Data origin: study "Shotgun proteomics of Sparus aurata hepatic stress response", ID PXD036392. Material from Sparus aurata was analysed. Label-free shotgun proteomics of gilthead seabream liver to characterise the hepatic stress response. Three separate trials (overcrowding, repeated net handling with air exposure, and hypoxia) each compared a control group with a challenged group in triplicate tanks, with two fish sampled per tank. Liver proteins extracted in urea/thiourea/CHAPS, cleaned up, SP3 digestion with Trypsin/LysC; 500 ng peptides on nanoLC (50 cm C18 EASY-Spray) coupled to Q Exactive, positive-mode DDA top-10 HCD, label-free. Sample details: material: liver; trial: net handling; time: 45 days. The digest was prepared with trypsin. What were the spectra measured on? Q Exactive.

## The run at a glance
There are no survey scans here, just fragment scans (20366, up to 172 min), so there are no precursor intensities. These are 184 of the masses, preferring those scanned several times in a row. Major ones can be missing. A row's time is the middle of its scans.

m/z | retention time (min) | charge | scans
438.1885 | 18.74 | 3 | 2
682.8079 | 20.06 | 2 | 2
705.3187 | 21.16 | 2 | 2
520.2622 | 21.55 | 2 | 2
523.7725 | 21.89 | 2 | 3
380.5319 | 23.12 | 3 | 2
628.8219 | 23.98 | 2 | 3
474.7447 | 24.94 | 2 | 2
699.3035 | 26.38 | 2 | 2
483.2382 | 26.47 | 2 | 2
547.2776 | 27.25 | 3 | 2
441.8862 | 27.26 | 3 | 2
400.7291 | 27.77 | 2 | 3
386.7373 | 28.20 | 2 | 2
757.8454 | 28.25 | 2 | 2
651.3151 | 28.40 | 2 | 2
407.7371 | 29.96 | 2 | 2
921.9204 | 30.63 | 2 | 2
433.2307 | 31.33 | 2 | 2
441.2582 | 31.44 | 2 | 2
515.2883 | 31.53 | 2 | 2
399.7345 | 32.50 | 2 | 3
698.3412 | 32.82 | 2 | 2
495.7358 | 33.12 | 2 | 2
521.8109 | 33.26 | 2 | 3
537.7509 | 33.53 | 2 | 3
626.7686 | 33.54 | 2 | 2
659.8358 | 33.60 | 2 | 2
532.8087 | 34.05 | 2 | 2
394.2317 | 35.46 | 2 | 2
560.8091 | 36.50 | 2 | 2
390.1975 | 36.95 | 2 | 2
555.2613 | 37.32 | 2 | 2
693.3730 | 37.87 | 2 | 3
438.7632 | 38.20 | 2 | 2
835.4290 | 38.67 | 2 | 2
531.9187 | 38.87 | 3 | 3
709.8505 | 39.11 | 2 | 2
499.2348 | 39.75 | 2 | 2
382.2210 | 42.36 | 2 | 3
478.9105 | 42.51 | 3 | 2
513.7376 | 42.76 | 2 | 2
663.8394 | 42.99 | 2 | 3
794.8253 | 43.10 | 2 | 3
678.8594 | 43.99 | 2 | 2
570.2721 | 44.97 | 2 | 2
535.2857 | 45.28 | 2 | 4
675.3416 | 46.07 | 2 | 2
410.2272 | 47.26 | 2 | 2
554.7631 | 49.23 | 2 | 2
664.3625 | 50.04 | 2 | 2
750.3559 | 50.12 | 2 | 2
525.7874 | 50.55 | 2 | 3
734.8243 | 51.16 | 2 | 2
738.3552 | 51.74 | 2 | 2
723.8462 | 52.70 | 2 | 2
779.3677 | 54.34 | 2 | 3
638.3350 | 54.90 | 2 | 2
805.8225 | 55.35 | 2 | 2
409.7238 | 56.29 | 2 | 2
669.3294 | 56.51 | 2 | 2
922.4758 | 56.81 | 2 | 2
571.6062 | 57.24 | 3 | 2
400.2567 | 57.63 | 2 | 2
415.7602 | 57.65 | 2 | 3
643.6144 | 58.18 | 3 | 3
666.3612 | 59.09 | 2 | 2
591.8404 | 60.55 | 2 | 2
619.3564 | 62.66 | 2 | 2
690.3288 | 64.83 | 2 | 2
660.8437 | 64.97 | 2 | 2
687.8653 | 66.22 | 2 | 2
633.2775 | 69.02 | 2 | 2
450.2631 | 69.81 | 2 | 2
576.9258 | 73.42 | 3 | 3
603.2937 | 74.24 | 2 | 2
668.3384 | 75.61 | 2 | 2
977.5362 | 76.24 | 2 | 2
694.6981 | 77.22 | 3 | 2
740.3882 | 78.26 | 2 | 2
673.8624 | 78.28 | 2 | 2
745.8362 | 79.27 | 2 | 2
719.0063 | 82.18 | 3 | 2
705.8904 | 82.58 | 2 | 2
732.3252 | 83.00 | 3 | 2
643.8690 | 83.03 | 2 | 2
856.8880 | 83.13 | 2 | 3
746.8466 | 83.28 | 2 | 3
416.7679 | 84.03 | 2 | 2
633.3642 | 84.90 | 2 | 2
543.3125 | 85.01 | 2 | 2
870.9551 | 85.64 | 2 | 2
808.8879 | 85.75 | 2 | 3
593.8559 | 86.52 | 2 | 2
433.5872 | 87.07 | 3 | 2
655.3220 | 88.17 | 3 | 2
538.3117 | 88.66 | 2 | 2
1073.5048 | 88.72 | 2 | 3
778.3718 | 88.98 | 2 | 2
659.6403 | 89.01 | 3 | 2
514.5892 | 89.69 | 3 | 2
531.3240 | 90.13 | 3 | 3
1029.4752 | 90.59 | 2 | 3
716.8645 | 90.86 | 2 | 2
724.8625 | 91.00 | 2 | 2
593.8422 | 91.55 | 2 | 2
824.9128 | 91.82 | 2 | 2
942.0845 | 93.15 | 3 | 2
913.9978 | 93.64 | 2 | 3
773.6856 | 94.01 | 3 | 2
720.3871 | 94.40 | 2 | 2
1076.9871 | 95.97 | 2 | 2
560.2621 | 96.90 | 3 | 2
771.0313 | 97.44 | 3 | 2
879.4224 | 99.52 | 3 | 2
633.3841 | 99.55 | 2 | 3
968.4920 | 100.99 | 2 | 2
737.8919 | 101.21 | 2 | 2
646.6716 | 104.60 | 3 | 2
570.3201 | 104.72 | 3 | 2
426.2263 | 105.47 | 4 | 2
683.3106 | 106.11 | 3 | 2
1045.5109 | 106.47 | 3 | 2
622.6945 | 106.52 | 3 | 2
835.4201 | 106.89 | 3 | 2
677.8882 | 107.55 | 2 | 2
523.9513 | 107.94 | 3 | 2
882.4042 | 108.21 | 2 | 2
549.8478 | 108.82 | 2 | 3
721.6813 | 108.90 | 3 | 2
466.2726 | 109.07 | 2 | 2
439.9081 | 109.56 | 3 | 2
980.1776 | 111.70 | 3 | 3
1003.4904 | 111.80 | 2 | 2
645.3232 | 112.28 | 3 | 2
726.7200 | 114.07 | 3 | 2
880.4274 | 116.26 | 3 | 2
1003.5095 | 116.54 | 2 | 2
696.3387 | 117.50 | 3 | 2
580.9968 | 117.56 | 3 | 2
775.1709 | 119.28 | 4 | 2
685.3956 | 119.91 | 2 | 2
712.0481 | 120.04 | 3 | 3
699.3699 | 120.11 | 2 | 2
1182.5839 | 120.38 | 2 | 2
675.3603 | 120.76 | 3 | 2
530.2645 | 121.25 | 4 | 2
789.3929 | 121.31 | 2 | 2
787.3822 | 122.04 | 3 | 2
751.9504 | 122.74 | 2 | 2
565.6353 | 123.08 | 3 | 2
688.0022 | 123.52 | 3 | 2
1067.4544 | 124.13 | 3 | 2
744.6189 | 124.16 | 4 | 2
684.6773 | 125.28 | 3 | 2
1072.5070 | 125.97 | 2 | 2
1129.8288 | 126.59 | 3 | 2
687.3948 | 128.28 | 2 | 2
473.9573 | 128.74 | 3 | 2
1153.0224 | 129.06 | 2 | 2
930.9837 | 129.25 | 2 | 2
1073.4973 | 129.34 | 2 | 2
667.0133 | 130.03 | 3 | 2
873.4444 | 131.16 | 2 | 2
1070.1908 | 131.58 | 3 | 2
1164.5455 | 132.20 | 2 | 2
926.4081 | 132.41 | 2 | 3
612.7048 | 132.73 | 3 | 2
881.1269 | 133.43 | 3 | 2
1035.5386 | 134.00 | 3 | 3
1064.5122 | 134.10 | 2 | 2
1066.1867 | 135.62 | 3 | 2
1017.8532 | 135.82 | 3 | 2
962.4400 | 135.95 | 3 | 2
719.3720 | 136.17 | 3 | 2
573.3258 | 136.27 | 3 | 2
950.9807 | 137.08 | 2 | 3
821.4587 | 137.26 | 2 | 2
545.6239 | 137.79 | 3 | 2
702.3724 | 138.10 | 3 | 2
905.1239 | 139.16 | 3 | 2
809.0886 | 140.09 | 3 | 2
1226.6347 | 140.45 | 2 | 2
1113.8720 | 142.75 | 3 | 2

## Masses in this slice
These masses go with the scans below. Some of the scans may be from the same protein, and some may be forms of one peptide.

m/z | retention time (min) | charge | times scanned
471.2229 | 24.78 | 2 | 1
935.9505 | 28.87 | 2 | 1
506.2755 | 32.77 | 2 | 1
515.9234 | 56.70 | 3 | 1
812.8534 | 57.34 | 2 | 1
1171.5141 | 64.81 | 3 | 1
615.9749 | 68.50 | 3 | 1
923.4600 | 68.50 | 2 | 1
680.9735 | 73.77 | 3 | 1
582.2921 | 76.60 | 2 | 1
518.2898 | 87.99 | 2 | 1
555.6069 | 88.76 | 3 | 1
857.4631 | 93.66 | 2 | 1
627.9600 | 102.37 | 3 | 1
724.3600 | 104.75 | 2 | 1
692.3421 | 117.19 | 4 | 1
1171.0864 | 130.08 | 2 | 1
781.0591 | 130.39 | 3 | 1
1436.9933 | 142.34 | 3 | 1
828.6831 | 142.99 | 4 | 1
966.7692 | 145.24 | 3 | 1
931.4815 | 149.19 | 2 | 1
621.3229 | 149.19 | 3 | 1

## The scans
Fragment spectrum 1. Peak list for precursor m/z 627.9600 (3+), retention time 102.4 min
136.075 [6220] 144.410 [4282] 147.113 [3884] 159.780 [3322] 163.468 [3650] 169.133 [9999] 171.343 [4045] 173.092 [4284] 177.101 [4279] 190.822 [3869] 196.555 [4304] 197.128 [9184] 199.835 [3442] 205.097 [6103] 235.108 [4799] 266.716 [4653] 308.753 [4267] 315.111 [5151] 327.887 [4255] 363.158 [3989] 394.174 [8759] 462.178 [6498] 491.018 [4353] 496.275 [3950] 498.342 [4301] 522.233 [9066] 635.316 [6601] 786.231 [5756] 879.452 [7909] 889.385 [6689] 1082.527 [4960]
Peak labels: y1 at 147.113 | b3 at 315.111 | y3 at 394.174 | b4 at 462.178 | y4 at 522.233 | y5 at 635.316 | b9 at 889.385
ID: PGC(cam)FIAGADINMIQSC(cam)K (90%)

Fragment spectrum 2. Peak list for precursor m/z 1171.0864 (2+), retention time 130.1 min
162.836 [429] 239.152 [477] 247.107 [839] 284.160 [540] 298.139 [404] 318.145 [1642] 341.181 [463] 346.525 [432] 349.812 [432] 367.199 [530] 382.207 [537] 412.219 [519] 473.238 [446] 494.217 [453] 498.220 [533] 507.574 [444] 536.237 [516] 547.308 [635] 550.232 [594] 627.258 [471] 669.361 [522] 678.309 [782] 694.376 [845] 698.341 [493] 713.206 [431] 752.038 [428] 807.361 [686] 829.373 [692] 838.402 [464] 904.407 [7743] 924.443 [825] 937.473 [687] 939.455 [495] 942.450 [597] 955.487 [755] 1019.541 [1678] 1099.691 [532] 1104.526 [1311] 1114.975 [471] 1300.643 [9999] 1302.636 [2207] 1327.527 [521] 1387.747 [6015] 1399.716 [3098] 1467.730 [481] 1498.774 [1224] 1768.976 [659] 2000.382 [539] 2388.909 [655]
Peak labels: b2-H2O at 247.107 | int PVS at 284.160 | int PEA at 298.139 | b3-H2O at 318.145 | int PEAAE at 498.220 | y4 at 536.237 | int PEAAEE at 627.258 | y6 at 678.309 | y7 at 807.361 | y8 at 904.407 | b9-H2O at 924.443 | b9 at 942.450 | y10 at 1104.526 | y12 at 1300.643 | y13 at 1399.716 | y14 at 1498.774
ID: YTALSGSYVVPVSIPEAAEEMK (90%)

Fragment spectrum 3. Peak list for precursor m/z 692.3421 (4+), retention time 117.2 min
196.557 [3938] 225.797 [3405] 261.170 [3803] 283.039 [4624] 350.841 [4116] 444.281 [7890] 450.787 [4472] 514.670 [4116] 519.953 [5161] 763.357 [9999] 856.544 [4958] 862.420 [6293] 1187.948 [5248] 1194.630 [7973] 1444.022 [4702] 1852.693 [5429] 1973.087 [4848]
Peak labels: b6 at 763.357 | b7 at 862.420 | y10 at 1194.630
ID: MRQFEAVYGNQFTPC(cam)QLLLDHAK (60%)

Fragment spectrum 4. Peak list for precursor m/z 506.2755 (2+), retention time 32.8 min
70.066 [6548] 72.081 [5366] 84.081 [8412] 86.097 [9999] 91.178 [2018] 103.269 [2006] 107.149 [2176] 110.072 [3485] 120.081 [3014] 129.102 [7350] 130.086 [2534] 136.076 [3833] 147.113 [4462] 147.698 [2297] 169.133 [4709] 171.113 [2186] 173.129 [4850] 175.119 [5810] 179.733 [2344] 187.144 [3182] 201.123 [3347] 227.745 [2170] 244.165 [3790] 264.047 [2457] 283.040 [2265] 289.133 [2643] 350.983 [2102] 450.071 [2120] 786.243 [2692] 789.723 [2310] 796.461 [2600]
Peak labels: none
ID: none found

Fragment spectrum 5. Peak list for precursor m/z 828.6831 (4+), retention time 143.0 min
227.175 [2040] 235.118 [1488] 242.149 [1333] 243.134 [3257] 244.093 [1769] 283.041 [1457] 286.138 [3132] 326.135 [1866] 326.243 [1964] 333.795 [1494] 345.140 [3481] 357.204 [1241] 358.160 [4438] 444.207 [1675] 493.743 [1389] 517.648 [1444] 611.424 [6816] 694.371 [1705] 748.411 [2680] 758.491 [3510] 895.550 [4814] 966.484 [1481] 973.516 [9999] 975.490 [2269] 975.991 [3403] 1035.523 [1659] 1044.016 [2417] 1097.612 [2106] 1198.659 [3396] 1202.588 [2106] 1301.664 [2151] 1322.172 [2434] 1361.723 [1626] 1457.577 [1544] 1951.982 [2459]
Peak labels: int IL at 227.175 | int HP at 235.118 | int LQ at 242.149 | int LE at 243.134 | int DQ at 244.093 | int DVA at 286.138 | b3 at 326.243 | int LED at 358.160 | y5 at 611.424 | y6 at 758.491 | y7 at 895.550 | y16-H2O++ at 966.484 | y16++ at 975.490 | b17++ at 975.991 | y17++ at 1044.016 | y9 at 1097.612 | y10 at 1198.659 | y22++ at 1322.172 | y11 at 1361.723
ID: VILEDVAMLQIHPDQFTYTSDHFPIIIR (90%)

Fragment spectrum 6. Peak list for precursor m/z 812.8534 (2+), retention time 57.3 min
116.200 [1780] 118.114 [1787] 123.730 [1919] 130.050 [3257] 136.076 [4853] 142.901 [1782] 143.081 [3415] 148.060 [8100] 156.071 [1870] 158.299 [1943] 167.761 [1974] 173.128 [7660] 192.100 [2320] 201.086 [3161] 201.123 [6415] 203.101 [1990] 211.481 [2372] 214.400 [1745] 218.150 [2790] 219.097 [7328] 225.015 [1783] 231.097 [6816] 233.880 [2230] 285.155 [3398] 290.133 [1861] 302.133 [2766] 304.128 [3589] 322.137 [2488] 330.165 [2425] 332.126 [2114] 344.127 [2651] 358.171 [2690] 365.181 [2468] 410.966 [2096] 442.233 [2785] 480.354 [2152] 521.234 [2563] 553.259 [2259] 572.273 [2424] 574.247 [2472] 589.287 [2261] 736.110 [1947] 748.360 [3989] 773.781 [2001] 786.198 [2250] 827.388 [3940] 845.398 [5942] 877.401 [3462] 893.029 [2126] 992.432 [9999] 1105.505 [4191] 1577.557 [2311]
Peak labels: y1-H2O at 130.050 | y1 at 148.060 | a2 at 173.128 | y2-H2O at 201.086 | b2 at 201.123 | y2 at 219.097 | y3 at 290.133 | int TEA at 302.133 | b3 at 330.165 | int AME at 332.126 | int ATGQ at 358.171 | b6 at 589.287 | b9-H2O at 827.388 | b9 at 845.398
ID: TVESATGQAMETEAAE (99%)

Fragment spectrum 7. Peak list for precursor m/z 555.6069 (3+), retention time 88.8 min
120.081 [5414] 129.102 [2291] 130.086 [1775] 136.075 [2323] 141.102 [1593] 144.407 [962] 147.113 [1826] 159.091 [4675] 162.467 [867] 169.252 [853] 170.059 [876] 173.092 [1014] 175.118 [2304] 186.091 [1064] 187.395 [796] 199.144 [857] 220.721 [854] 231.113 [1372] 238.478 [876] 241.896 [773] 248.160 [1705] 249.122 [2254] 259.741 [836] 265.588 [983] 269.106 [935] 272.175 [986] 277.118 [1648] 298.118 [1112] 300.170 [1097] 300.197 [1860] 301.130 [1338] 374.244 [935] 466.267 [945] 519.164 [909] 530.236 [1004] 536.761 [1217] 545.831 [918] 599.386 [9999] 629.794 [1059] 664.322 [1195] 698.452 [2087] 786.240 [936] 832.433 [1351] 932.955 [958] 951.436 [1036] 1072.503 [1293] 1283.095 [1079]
Peak labels: imm F at 120.081 | y1-H2O at 129.102 | y1-NH3 at 130.086 | y1 at 147.113 | imm W at 159.091 | y2 at 248.160 | a2 at 249.122 | b2 at 277.118 | y4 at 466.267 | y10-NH3++ at 536.761 | y11-NH3++ at 629.794 | y8 at 832.433 | y10-NH3 at 1072.503
ID: EFLWQEGHTAFATK (90%)

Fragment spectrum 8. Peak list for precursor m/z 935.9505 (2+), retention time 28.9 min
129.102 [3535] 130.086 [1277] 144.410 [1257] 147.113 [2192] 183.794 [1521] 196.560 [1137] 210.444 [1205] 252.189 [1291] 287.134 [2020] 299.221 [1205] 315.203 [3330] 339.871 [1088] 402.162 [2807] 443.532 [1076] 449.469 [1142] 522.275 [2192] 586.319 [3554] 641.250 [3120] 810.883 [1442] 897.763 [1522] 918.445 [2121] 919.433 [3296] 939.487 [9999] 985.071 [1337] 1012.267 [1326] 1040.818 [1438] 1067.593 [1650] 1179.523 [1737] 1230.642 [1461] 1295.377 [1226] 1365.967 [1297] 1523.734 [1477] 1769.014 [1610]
Peak labels: y1-H2O at 129.102 | y1-NH3 at 130.086 | y1 at 147.113 | int QTG at 287.134 | y3 at 315.203 | int TGQD at 402.162 | y6 at 586.319 | b6 at 641.250 | y10 at 939.487 | y11 at 1067.593 | y12 at 1230.642
ID: (pyro)-QQTGQDYKPGQAPSSPAK (90%)

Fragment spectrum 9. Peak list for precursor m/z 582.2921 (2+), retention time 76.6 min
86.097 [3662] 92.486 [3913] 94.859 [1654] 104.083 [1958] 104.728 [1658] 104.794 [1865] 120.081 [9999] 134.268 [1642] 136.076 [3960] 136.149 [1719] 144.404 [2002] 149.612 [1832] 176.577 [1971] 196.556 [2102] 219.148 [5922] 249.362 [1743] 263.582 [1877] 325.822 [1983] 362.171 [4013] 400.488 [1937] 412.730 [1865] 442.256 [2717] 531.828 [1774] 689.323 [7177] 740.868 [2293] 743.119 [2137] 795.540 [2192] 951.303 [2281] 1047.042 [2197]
Peak labels: imm L/I at 86.097 | imm F at 120.081 | a2 at 219.148 | b3 at 362.171 | y7 at 689.323
ID: FVDLPGAEMGK (60%)

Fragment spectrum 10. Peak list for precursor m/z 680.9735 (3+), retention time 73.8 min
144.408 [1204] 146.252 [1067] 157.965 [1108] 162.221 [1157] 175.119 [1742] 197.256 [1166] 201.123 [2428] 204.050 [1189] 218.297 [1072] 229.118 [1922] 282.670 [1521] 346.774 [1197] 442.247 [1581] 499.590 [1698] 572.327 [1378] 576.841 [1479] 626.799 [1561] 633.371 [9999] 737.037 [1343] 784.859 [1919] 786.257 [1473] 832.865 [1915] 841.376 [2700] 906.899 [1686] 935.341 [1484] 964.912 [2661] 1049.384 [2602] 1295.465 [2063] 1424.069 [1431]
Peak labels: y1 at 175.119 | a2 at 201.123 | b2 at 229.118 | y10++ at 626.799 | y5 at 633.371 | y14-NH3++ at 832.865 | y14++ at 841.376 | y15++ at 906.899
ID: IDMNSNNGC(cam)MRDPTLFR (90%)

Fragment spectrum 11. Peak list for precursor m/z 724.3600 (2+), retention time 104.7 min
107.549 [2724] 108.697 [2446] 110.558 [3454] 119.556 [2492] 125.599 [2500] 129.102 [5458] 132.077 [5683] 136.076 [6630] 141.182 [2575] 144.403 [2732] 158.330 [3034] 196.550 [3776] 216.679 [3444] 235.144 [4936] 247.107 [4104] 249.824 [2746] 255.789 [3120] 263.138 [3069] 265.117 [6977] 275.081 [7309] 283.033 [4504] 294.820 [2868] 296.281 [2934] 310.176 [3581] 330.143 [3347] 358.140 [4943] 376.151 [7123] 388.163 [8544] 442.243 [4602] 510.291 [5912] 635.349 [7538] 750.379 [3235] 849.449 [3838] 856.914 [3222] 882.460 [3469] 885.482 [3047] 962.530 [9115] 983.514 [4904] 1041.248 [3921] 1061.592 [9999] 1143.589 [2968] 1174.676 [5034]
Peak labels: y1-H2O at 129.102 | imm Y at 136.076 | a2 at 265.117 | y2 at 310.176 | b3-H2O at 376.151 | y4 at 510.291 | y7 at 882.460 | y8 at 983.514
ID: EYTATQLMSLYK (90%)
Probably mixed in: NC(cam)IVLVDSLPYR, charge 2, m/z 724.88; its peaks: b2 at 275.081 | b3 at 388.163 | y5 at 635.349 | y6 at 750.379 | y7 at 849.449 | y8 at 962.530 | y9 at 1061.592 | y10 at 1174.676

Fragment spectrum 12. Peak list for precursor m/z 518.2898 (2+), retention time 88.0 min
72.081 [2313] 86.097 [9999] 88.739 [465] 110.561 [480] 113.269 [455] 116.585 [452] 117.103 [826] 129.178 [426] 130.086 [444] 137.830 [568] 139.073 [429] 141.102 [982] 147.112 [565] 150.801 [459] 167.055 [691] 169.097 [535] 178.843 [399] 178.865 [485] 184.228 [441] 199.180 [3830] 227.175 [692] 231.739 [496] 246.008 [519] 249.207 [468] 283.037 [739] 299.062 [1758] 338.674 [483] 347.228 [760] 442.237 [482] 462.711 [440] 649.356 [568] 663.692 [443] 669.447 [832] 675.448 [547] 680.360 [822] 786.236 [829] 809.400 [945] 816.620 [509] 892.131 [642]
Peak labels: imm L/I at 86.097 | y1-NH3 at 130.086 | y1 at 147.112 | a2 at 199.180 | b2 at 227.175 | y3 at 347.228 | y6 at 680.360 | y7 at 809.400
ID: LLEAFDSIK (98%)

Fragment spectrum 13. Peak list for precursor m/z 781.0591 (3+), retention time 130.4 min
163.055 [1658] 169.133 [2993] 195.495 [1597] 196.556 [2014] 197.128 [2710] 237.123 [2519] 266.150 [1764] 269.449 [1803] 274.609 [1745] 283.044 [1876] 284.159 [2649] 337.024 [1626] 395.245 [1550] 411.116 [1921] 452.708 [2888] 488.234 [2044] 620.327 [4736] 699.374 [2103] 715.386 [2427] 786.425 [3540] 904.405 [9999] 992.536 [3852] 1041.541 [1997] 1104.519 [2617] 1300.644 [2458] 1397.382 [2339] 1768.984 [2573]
Same neutral mass as scan 2, at another charge and at about the same time. The peaks in common include that scan's y8, y10 and y12.
Peak labels: a2 at 237.123 | int PVS-H2O at 266.150 | int PVS at 284.159 | y8++ at 452.708 | y8 at 904.405 | b10 at 1041.541 | y10 at 1104.519 | y12 at 1300.644
ID: YTALSGSYVVPVSIPEAAEEMK (60%)

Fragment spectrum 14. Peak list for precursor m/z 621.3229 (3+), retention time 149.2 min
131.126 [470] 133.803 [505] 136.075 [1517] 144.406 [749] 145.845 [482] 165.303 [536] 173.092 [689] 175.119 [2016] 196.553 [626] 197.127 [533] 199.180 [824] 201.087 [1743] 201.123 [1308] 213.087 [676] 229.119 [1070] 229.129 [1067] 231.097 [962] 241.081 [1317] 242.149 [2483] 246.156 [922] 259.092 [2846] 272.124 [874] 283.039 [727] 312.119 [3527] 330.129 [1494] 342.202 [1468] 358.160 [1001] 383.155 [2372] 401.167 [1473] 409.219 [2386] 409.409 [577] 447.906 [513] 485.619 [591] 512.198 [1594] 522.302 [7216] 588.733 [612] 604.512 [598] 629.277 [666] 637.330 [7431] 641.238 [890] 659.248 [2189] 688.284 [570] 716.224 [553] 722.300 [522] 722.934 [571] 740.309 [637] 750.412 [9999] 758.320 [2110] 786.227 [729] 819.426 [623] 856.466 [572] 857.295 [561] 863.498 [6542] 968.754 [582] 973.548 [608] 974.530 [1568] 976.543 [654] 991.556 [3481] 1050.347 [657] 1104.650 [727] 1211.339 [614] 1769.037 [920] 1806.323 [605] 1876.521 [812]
Peak labels: imm Y at 136.075 | int EA-CO at 173.092 | y1 at 175.119 | int EA at 201.087 | int EV-CO at 201.123 | int EV at 229.119 | y2-NH3 at 229.129 | a2 at 231.097 | b2-H2O at 241.081 | int LQ at 242.149 | y2 at 246.156 | b2 at 259.092 | int EAA at 272.124 | b3-H2O at 312.119 | b3 at 330.129 | int EVL at 342.202 | int EEV at 358.160 | b4-H2O at 383.155 | b4 at 401.167 | y3 at 409.219 | b5-H2O at 512.198 | y4 at 522.302 | y5 at 637.330 | b6-H2O at 641.238 | b6 at 659.248 | b7-H2O at 740.309 | y6 at 750.412 | b7 at 758.320 | y7 at 863.498 | y8-H2O at 973.548 | y8-NH3 at 974.530 | y8 at 991.556 | y9 at 1104.650
ID: EEAAEEVLQILDLYAR (99%)

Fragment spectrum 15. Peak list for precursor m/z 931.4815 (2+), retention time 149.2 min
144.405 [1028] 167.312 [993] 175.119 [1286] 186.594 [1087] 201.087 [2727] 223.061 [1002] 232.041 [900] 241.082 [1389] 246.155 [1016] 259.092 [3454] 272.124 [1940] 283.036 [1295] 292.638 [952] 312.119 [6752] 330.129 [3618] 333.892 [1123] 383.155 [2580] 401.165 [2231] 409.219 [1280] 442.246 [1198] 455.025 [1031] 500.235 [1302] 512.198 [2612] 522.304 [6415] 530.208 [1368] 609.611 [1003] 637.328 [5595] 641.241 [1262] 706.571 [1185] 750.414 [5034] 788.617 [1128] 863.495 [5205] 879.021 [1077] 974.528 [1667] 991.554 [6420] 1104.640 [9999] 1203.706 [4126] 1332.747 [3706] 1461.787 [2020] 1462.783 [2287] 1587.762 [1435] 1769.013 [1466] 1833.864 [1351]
The same neutral mass as scan 14, in a different charge state and at about the same time. The peaks in common include scan 14's y2, y3, y4, y5, y6, y7, y8 and y9.
Peak labels: y1 at 175.119 | int EA at 201.087 | b2-H2O at 241.082 | y2 at 246.155 | b2 at 259.092 | int EAA at 272.124 | b3-H2O at 312.119 | b3 at 330.129 | b4-H2O at 383.155 | b4 at 401.165 | y3 at 409.219 | b5-H2O at 512.198 | y4 at 522.304 | b5 at 530.208 | y5 at 637.328 | b6-H2O at 641.241 | y6 at 750.414 | y7 at 863.495 | y8-NH3 at 974.528 | y8 at 991.554 | y9 at 1104.640 | y10 at 1203.706 | y11 at 1332.747 | y12 at 1461.787 | y12 isotope at 1462.783
ID: EEAAEEVLQILDLYAR (99%)

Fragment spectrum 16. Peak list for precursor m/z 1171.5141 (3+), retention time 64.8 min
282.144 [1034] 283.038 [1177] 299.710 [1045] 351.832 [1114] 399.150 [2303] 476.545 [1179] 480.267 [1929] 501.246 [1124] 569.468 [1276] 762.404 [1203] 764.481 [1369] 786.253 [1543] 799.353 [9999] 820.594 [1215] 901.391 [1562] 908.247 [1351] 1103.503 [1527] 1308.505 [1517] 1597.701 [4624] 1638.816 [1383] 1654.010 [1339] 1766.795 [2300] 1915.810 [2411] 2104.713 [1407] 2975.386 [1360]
Peak labels: int SPP at 282.144 | b4 at 399.150 | y4 at 480.267 | y15++ at 799.353 | y8 at 901.391 | y15 at 1597.701 | b19 at 1915.810
ID: (pyro)-QETGMDYKPGMSPPSSAPAPPSTQADSSSC(cam)PHAR (60%)

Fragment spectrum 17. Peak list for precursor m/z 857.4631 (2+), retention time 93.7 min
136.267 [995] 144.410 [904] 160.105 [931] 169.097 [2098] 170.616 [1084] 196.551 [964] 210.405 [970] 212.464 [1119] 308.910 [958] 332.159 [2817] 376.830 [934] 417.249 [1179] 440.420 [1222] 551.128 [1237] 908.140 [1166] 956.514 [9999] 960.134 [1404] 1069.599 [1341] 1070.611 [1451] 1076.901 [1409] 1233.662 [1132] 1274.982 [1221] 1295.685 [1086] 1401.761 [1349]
Peak labels: int PAY at 332.159 | b9 at 956.514 | y9 at 1069.599 | y9 isotope at 1070.611
ID: IAEPAYLPTQQDVLR (60%)

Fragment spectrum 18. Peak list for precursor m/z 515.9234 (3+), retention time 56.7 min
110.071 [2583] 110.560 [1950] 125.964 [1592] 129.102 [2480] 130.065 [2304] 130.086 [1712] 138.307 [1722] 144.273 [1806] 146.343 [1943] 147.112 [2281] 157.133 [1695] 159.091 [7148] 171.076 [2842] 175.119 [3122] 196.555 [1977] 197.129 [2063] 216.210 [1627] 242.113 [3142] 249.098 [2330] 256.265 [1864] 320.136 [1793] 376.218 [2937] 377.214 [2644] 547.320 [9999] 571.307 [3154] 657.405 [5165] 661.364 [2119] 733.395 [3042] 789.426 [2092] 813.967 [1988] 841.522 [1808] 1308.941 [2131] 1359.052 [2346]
Peak labels: imm H at 110.071 | imm W at 159.091 | y1 at 175.119 | b2-NH3 at 249.098 | b3-NH3 at 320.136 | y3 at 377.214 | y5 at 547.320 | y6 at 733.395
ID: QHAFQNSWGITTR (90%)

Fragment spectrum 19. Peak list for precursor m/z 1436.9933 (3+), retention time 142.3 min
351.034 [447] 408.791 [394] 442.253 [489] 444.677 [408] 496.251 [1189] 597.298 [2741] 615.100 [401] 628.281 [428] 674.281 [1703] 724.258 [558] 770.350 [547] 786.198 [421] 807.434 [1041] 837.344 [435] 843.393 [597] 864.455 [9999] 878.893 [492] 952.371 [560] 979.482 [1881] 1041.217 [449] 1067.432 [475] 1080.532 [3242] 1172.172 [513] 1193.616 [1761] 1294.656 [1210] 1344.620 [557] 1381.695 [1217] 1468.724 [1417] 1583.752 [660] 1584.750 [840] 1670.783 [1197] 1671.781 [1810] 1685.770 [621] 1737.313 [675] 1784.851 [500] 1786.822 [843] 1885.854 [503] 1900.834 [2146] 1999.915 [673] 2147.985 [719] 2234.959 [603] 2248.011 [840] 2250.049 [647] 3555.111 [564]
Peak labels: y4 at 496.251 | y5 at 597.298 | int PSTC(cam)LD at 674.281 | b6 at 724.258 | y7 at 807.434 | b7 at 837.344 | y8 at 864.455 | b8 at 952.371 | y9 at 979.482 | y10 at 1080.532 | y11 at 1193.616 | y12 at 1294.656 | y13 at 1381.695 | y14 at 1468.724 | y15 at 1583.752 | y15 isotope at 1584.750 | y16 at 1670.783 | y16 isotope at 1671.781 | y33-NH3++ at 1784.851 | y18 at 1900.834 | y19 at 1999.915 | y21 at 2248.011
ID: YDPSTC(cam)LDILNNGHSFQVTFVDDSDSSTLTDGPITGTYR (90%)

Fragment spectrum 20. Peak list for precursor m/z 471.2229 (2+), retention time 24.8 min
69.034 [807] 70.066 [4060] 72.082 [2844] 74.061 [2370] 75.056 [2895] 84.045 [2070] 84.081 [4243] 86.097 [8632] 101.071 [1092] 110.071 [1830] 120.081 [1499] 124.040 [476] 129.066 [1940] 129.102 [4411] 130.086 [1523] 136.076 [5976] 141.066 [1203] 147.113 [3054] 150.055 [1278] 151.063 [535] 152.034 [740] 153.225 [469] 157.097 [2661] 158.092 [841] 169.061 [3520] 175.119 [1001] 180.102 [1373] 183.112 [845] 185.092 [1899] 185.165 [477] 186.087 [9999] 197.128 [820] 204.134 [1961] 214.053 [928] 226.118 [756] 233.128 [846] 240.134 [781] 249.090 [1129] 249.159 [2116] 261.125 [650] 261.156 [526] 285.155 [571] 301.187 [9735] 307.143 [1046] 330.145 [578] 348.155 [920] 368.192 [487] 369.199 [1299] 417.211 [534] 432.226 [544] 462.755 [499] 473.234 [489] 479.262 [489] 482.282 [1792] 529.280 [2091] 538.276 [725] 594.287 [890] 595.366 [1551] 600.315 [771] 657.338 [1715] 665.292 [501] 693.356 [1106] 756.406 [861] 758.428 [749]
Peak labels: imm V at 72.082 | a1 at 74.061 | imm Q-NH3 at 84.045 | imm K-NH3 at 84.081 | imm Q at 101.071 | imm F at 120.081 | y1-H2O at 129.102 | y1-NH3 at 130.086 | y1 at 147.113 | b2-CH4SO at 185.092 | y4++ at 240.134 | b2 at 249.090 | b3-H2O at 330.145 | b3 at 348.155 | y4 at 479.262 | y5 at 594.287 | y6 at 693.356
ID: TM(ox)VDQGFK (90%)

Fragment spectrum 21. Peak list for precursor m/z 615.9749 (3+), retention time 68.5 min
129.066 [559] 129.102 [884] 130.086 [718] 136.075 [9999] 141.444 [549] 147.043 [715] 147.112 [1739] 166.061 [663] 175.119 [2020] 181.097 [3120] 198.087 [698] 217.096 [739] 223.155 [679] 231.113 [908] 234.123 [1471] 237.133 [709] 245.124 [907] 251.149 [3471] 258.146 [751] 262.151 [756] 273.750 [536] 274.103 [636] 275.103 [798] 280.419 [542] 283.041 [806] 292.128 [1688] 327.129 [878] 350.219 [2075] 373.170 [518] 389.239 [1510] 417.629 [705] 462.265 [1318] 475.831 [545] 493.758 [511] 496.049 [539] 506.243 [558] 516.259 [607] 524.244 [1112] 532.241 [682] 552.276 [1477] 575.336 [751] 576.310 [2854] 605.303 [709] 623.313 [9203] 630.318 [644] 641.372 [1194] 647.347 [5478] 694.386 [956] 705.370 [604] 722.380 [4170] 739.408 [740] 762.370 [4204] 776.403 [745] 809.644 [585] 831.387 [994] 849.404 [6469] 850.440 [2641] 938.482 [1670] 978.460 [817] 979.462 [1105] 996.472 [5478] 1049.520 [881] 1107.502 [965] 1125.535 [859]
Peak labels: y1 at 175.119 | a2 at 223.155 | int HV at 237.133 | y2-NH3 at 245.124 | b2 at 251.149 | y2 at 262.151 | int SDA at 274.103 | b3 at 350.219 | int VSDA at 373.170 | y4 at 462.265 | b5 at 552.276 | y5 at 576.310 | b6-H2O at 605.303 | b6 at 623.313 | y6-NH3 at 630.318 | y6 at 647.347 | a7 at 694.386 | b7 at 722.380 | y7 at 762.370 | y8-H2O at 831.387 | y8 at 849.404 | b8 at 850.440 | y9-H2O at 978.460 | y9 at 996.472 | y10-NH3 at 1107.502
ID: LHVSDAVQFSDANSISR (99%)

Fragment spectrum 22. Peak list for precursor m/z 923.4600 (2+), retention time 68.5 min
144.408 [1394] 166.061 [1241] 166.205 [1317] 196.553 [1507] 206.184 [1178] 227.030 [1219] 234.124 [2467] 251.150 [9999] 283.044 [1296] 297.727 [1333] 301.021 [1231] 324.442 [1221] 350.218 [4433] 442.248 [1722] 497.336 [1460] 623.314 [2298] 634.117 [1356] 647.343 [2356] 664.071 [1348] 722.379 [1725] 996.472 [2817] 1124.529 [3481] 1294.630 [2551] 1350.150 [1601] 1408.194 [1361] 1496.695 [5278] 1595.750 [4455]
The same neutral mass as scan 21, at another charge and at about the same time. The peaks in common include scan 21's b2, b3, b6, b7, y6 and y9.
Peak labels: b2 at 251.150 | b3 at 350.218 | b6 at 623.314 | y6 at 647.343 | b7 at 722.379 | y9 at 996.472 | y10 at 1124.529 | y12 at 1294.630 | y14 at 1496.695 | y15 at 1595.750
ID: LHVSDAVQFSDANSISR (90%)

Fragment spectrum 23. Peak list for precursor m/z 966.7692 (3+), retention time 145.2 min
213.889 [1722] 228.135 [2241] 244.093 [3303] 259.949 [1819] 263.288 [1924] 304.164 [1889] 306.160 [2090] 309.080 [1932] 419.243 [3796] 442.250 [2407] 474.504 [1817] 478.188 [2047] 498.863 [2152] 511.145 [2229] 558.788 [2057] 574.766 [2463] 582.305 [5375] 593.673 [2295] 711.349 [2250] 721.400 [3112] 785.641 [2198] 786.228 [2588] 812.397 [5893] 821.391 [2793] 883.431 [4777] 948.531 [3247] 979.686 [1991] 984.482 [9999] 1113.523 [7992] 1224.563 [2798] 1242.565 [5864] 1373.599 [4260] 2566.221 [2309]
Peak labels: int LN at 228.135 | int DQ at 244.093 | b3 at 304.164 | y2 at 306.160 | y3 at 419.243 | y4 at 582.305 | y5 at 711.349 | y6 at 812.397 | b7 at 821.391 | y7 at 883.431 | y8 at 984.482 | y9 at 1113.523 | y10 at 1242.565 | y11 at 1373.599
ID: VGFFNQQYADQLNMEETATEYLMR (99%)

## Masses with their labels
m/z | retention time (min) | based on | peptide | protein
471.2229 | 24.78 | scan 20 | TM(ox)VDQGFK | HADHA
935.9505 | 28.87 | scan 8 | (pyro)-QQTGQDYKPGQAPSSPAK | EPRS1
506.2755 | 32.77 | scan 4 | unknown | -
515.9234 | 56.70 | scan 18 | QHAFQNSWGITTR | EPRS1
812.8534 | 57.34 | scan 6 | TVESATGQAMETEAAE | pa2g4b
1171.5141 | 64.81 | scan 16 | (pyro)-QETGMDYKPGMSPPSSAPAPPSTQADSSSC(cam)PHAR (uncertain) | EPRS1, if the peptide is right
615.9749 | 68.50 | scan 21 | LHVSDAVQFSDANSISR | EPRS1
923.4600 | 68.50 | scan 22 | LHVSDAVQFSDANSISR | EPRS1
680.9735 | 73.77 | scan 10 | IDMNSNNGC(cam)MRDPTLFR | EPRS1
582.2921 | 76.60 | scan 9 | FVDLPGAEMGK (uncertain) | EPRS1, if the peptide is right
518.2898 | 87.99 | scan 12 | LLEAFDSIK | Carbonic anhydrase (A0A671WE83)
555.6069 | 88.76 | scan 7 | EFLWQEGHTAFATK | EPRS1
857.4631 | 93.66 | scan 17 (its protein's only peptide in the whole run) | IAEPAYLPTQQDVLR (uncertain) | Guanine nucleotide-binding protein subunit alpha (A0A671VG91), if the peptide is right (rests on one peptide)
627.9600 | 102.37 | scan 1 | PGC(cam)FIAGADINMIQSC(cam)K | HADHA
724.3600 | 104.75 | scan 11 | EYTATQLMSLYK | FARSB
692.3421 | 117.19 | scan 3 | MRQFEAVYGNQFTPC(cam)QLLLDHAK (uncertain) | HADHA, if the peptide is right
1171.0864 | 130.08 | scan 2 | YTALSGSYVVPVSIPEAAEEMK | EPRS1
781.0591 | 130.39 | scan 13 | YTALSGSYVVPVSIPEAAEEMK (uncertain) | EPRS1, if the peptide is right
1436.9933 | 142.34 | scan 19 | YDPSTC(cam)LDILNNGHSFQVTFVDDSDSSTLTDGPITGTYR | Carbonic anhydrase (A0A671WE83)
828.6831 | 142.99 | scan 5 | VILEDVAMLQIHPDQFTYTSDHFPIIIR | EPRS1
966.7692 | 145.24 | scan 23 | VGFFNQQYADQLNMEETATEYLMR | ABCF1
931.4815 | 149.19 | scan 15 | EEAAEEVLQILDLYAR | EPRS1
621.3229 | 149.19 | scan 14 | EEAAEEVLQILDLYAR | EPRS1

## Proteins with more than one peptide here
- Scans 1 and 20: 2 peptides of Trifunctional enzyme subunit alpha, mitochondrial (HADHA, A0A671Z208). These scans cover residues 95-111 and 621-628 of its 763 residues. Scan 3 may belong here too.
- Scans 2, 5, 7, 8, 10, 14, 15, 18, 21 and 22: 8 peptides of Bifunctional glutamate/proline--tRNA ligase (EPRS1, A0A671YUF6). These scans cover residues 39-55, 249-276, 340-356, 512-533, 1032-1049, 1329-1358 and 1429-1441 of its 1675 residues. Scans 9, 13 and 16 may belong here too.
- Scans 12 and 19: 2 peptides of Carbonic anhydrase (LOC115570135, A0A671WE83). These scans cover residues 52-90 and 160-168 of its 261 residues.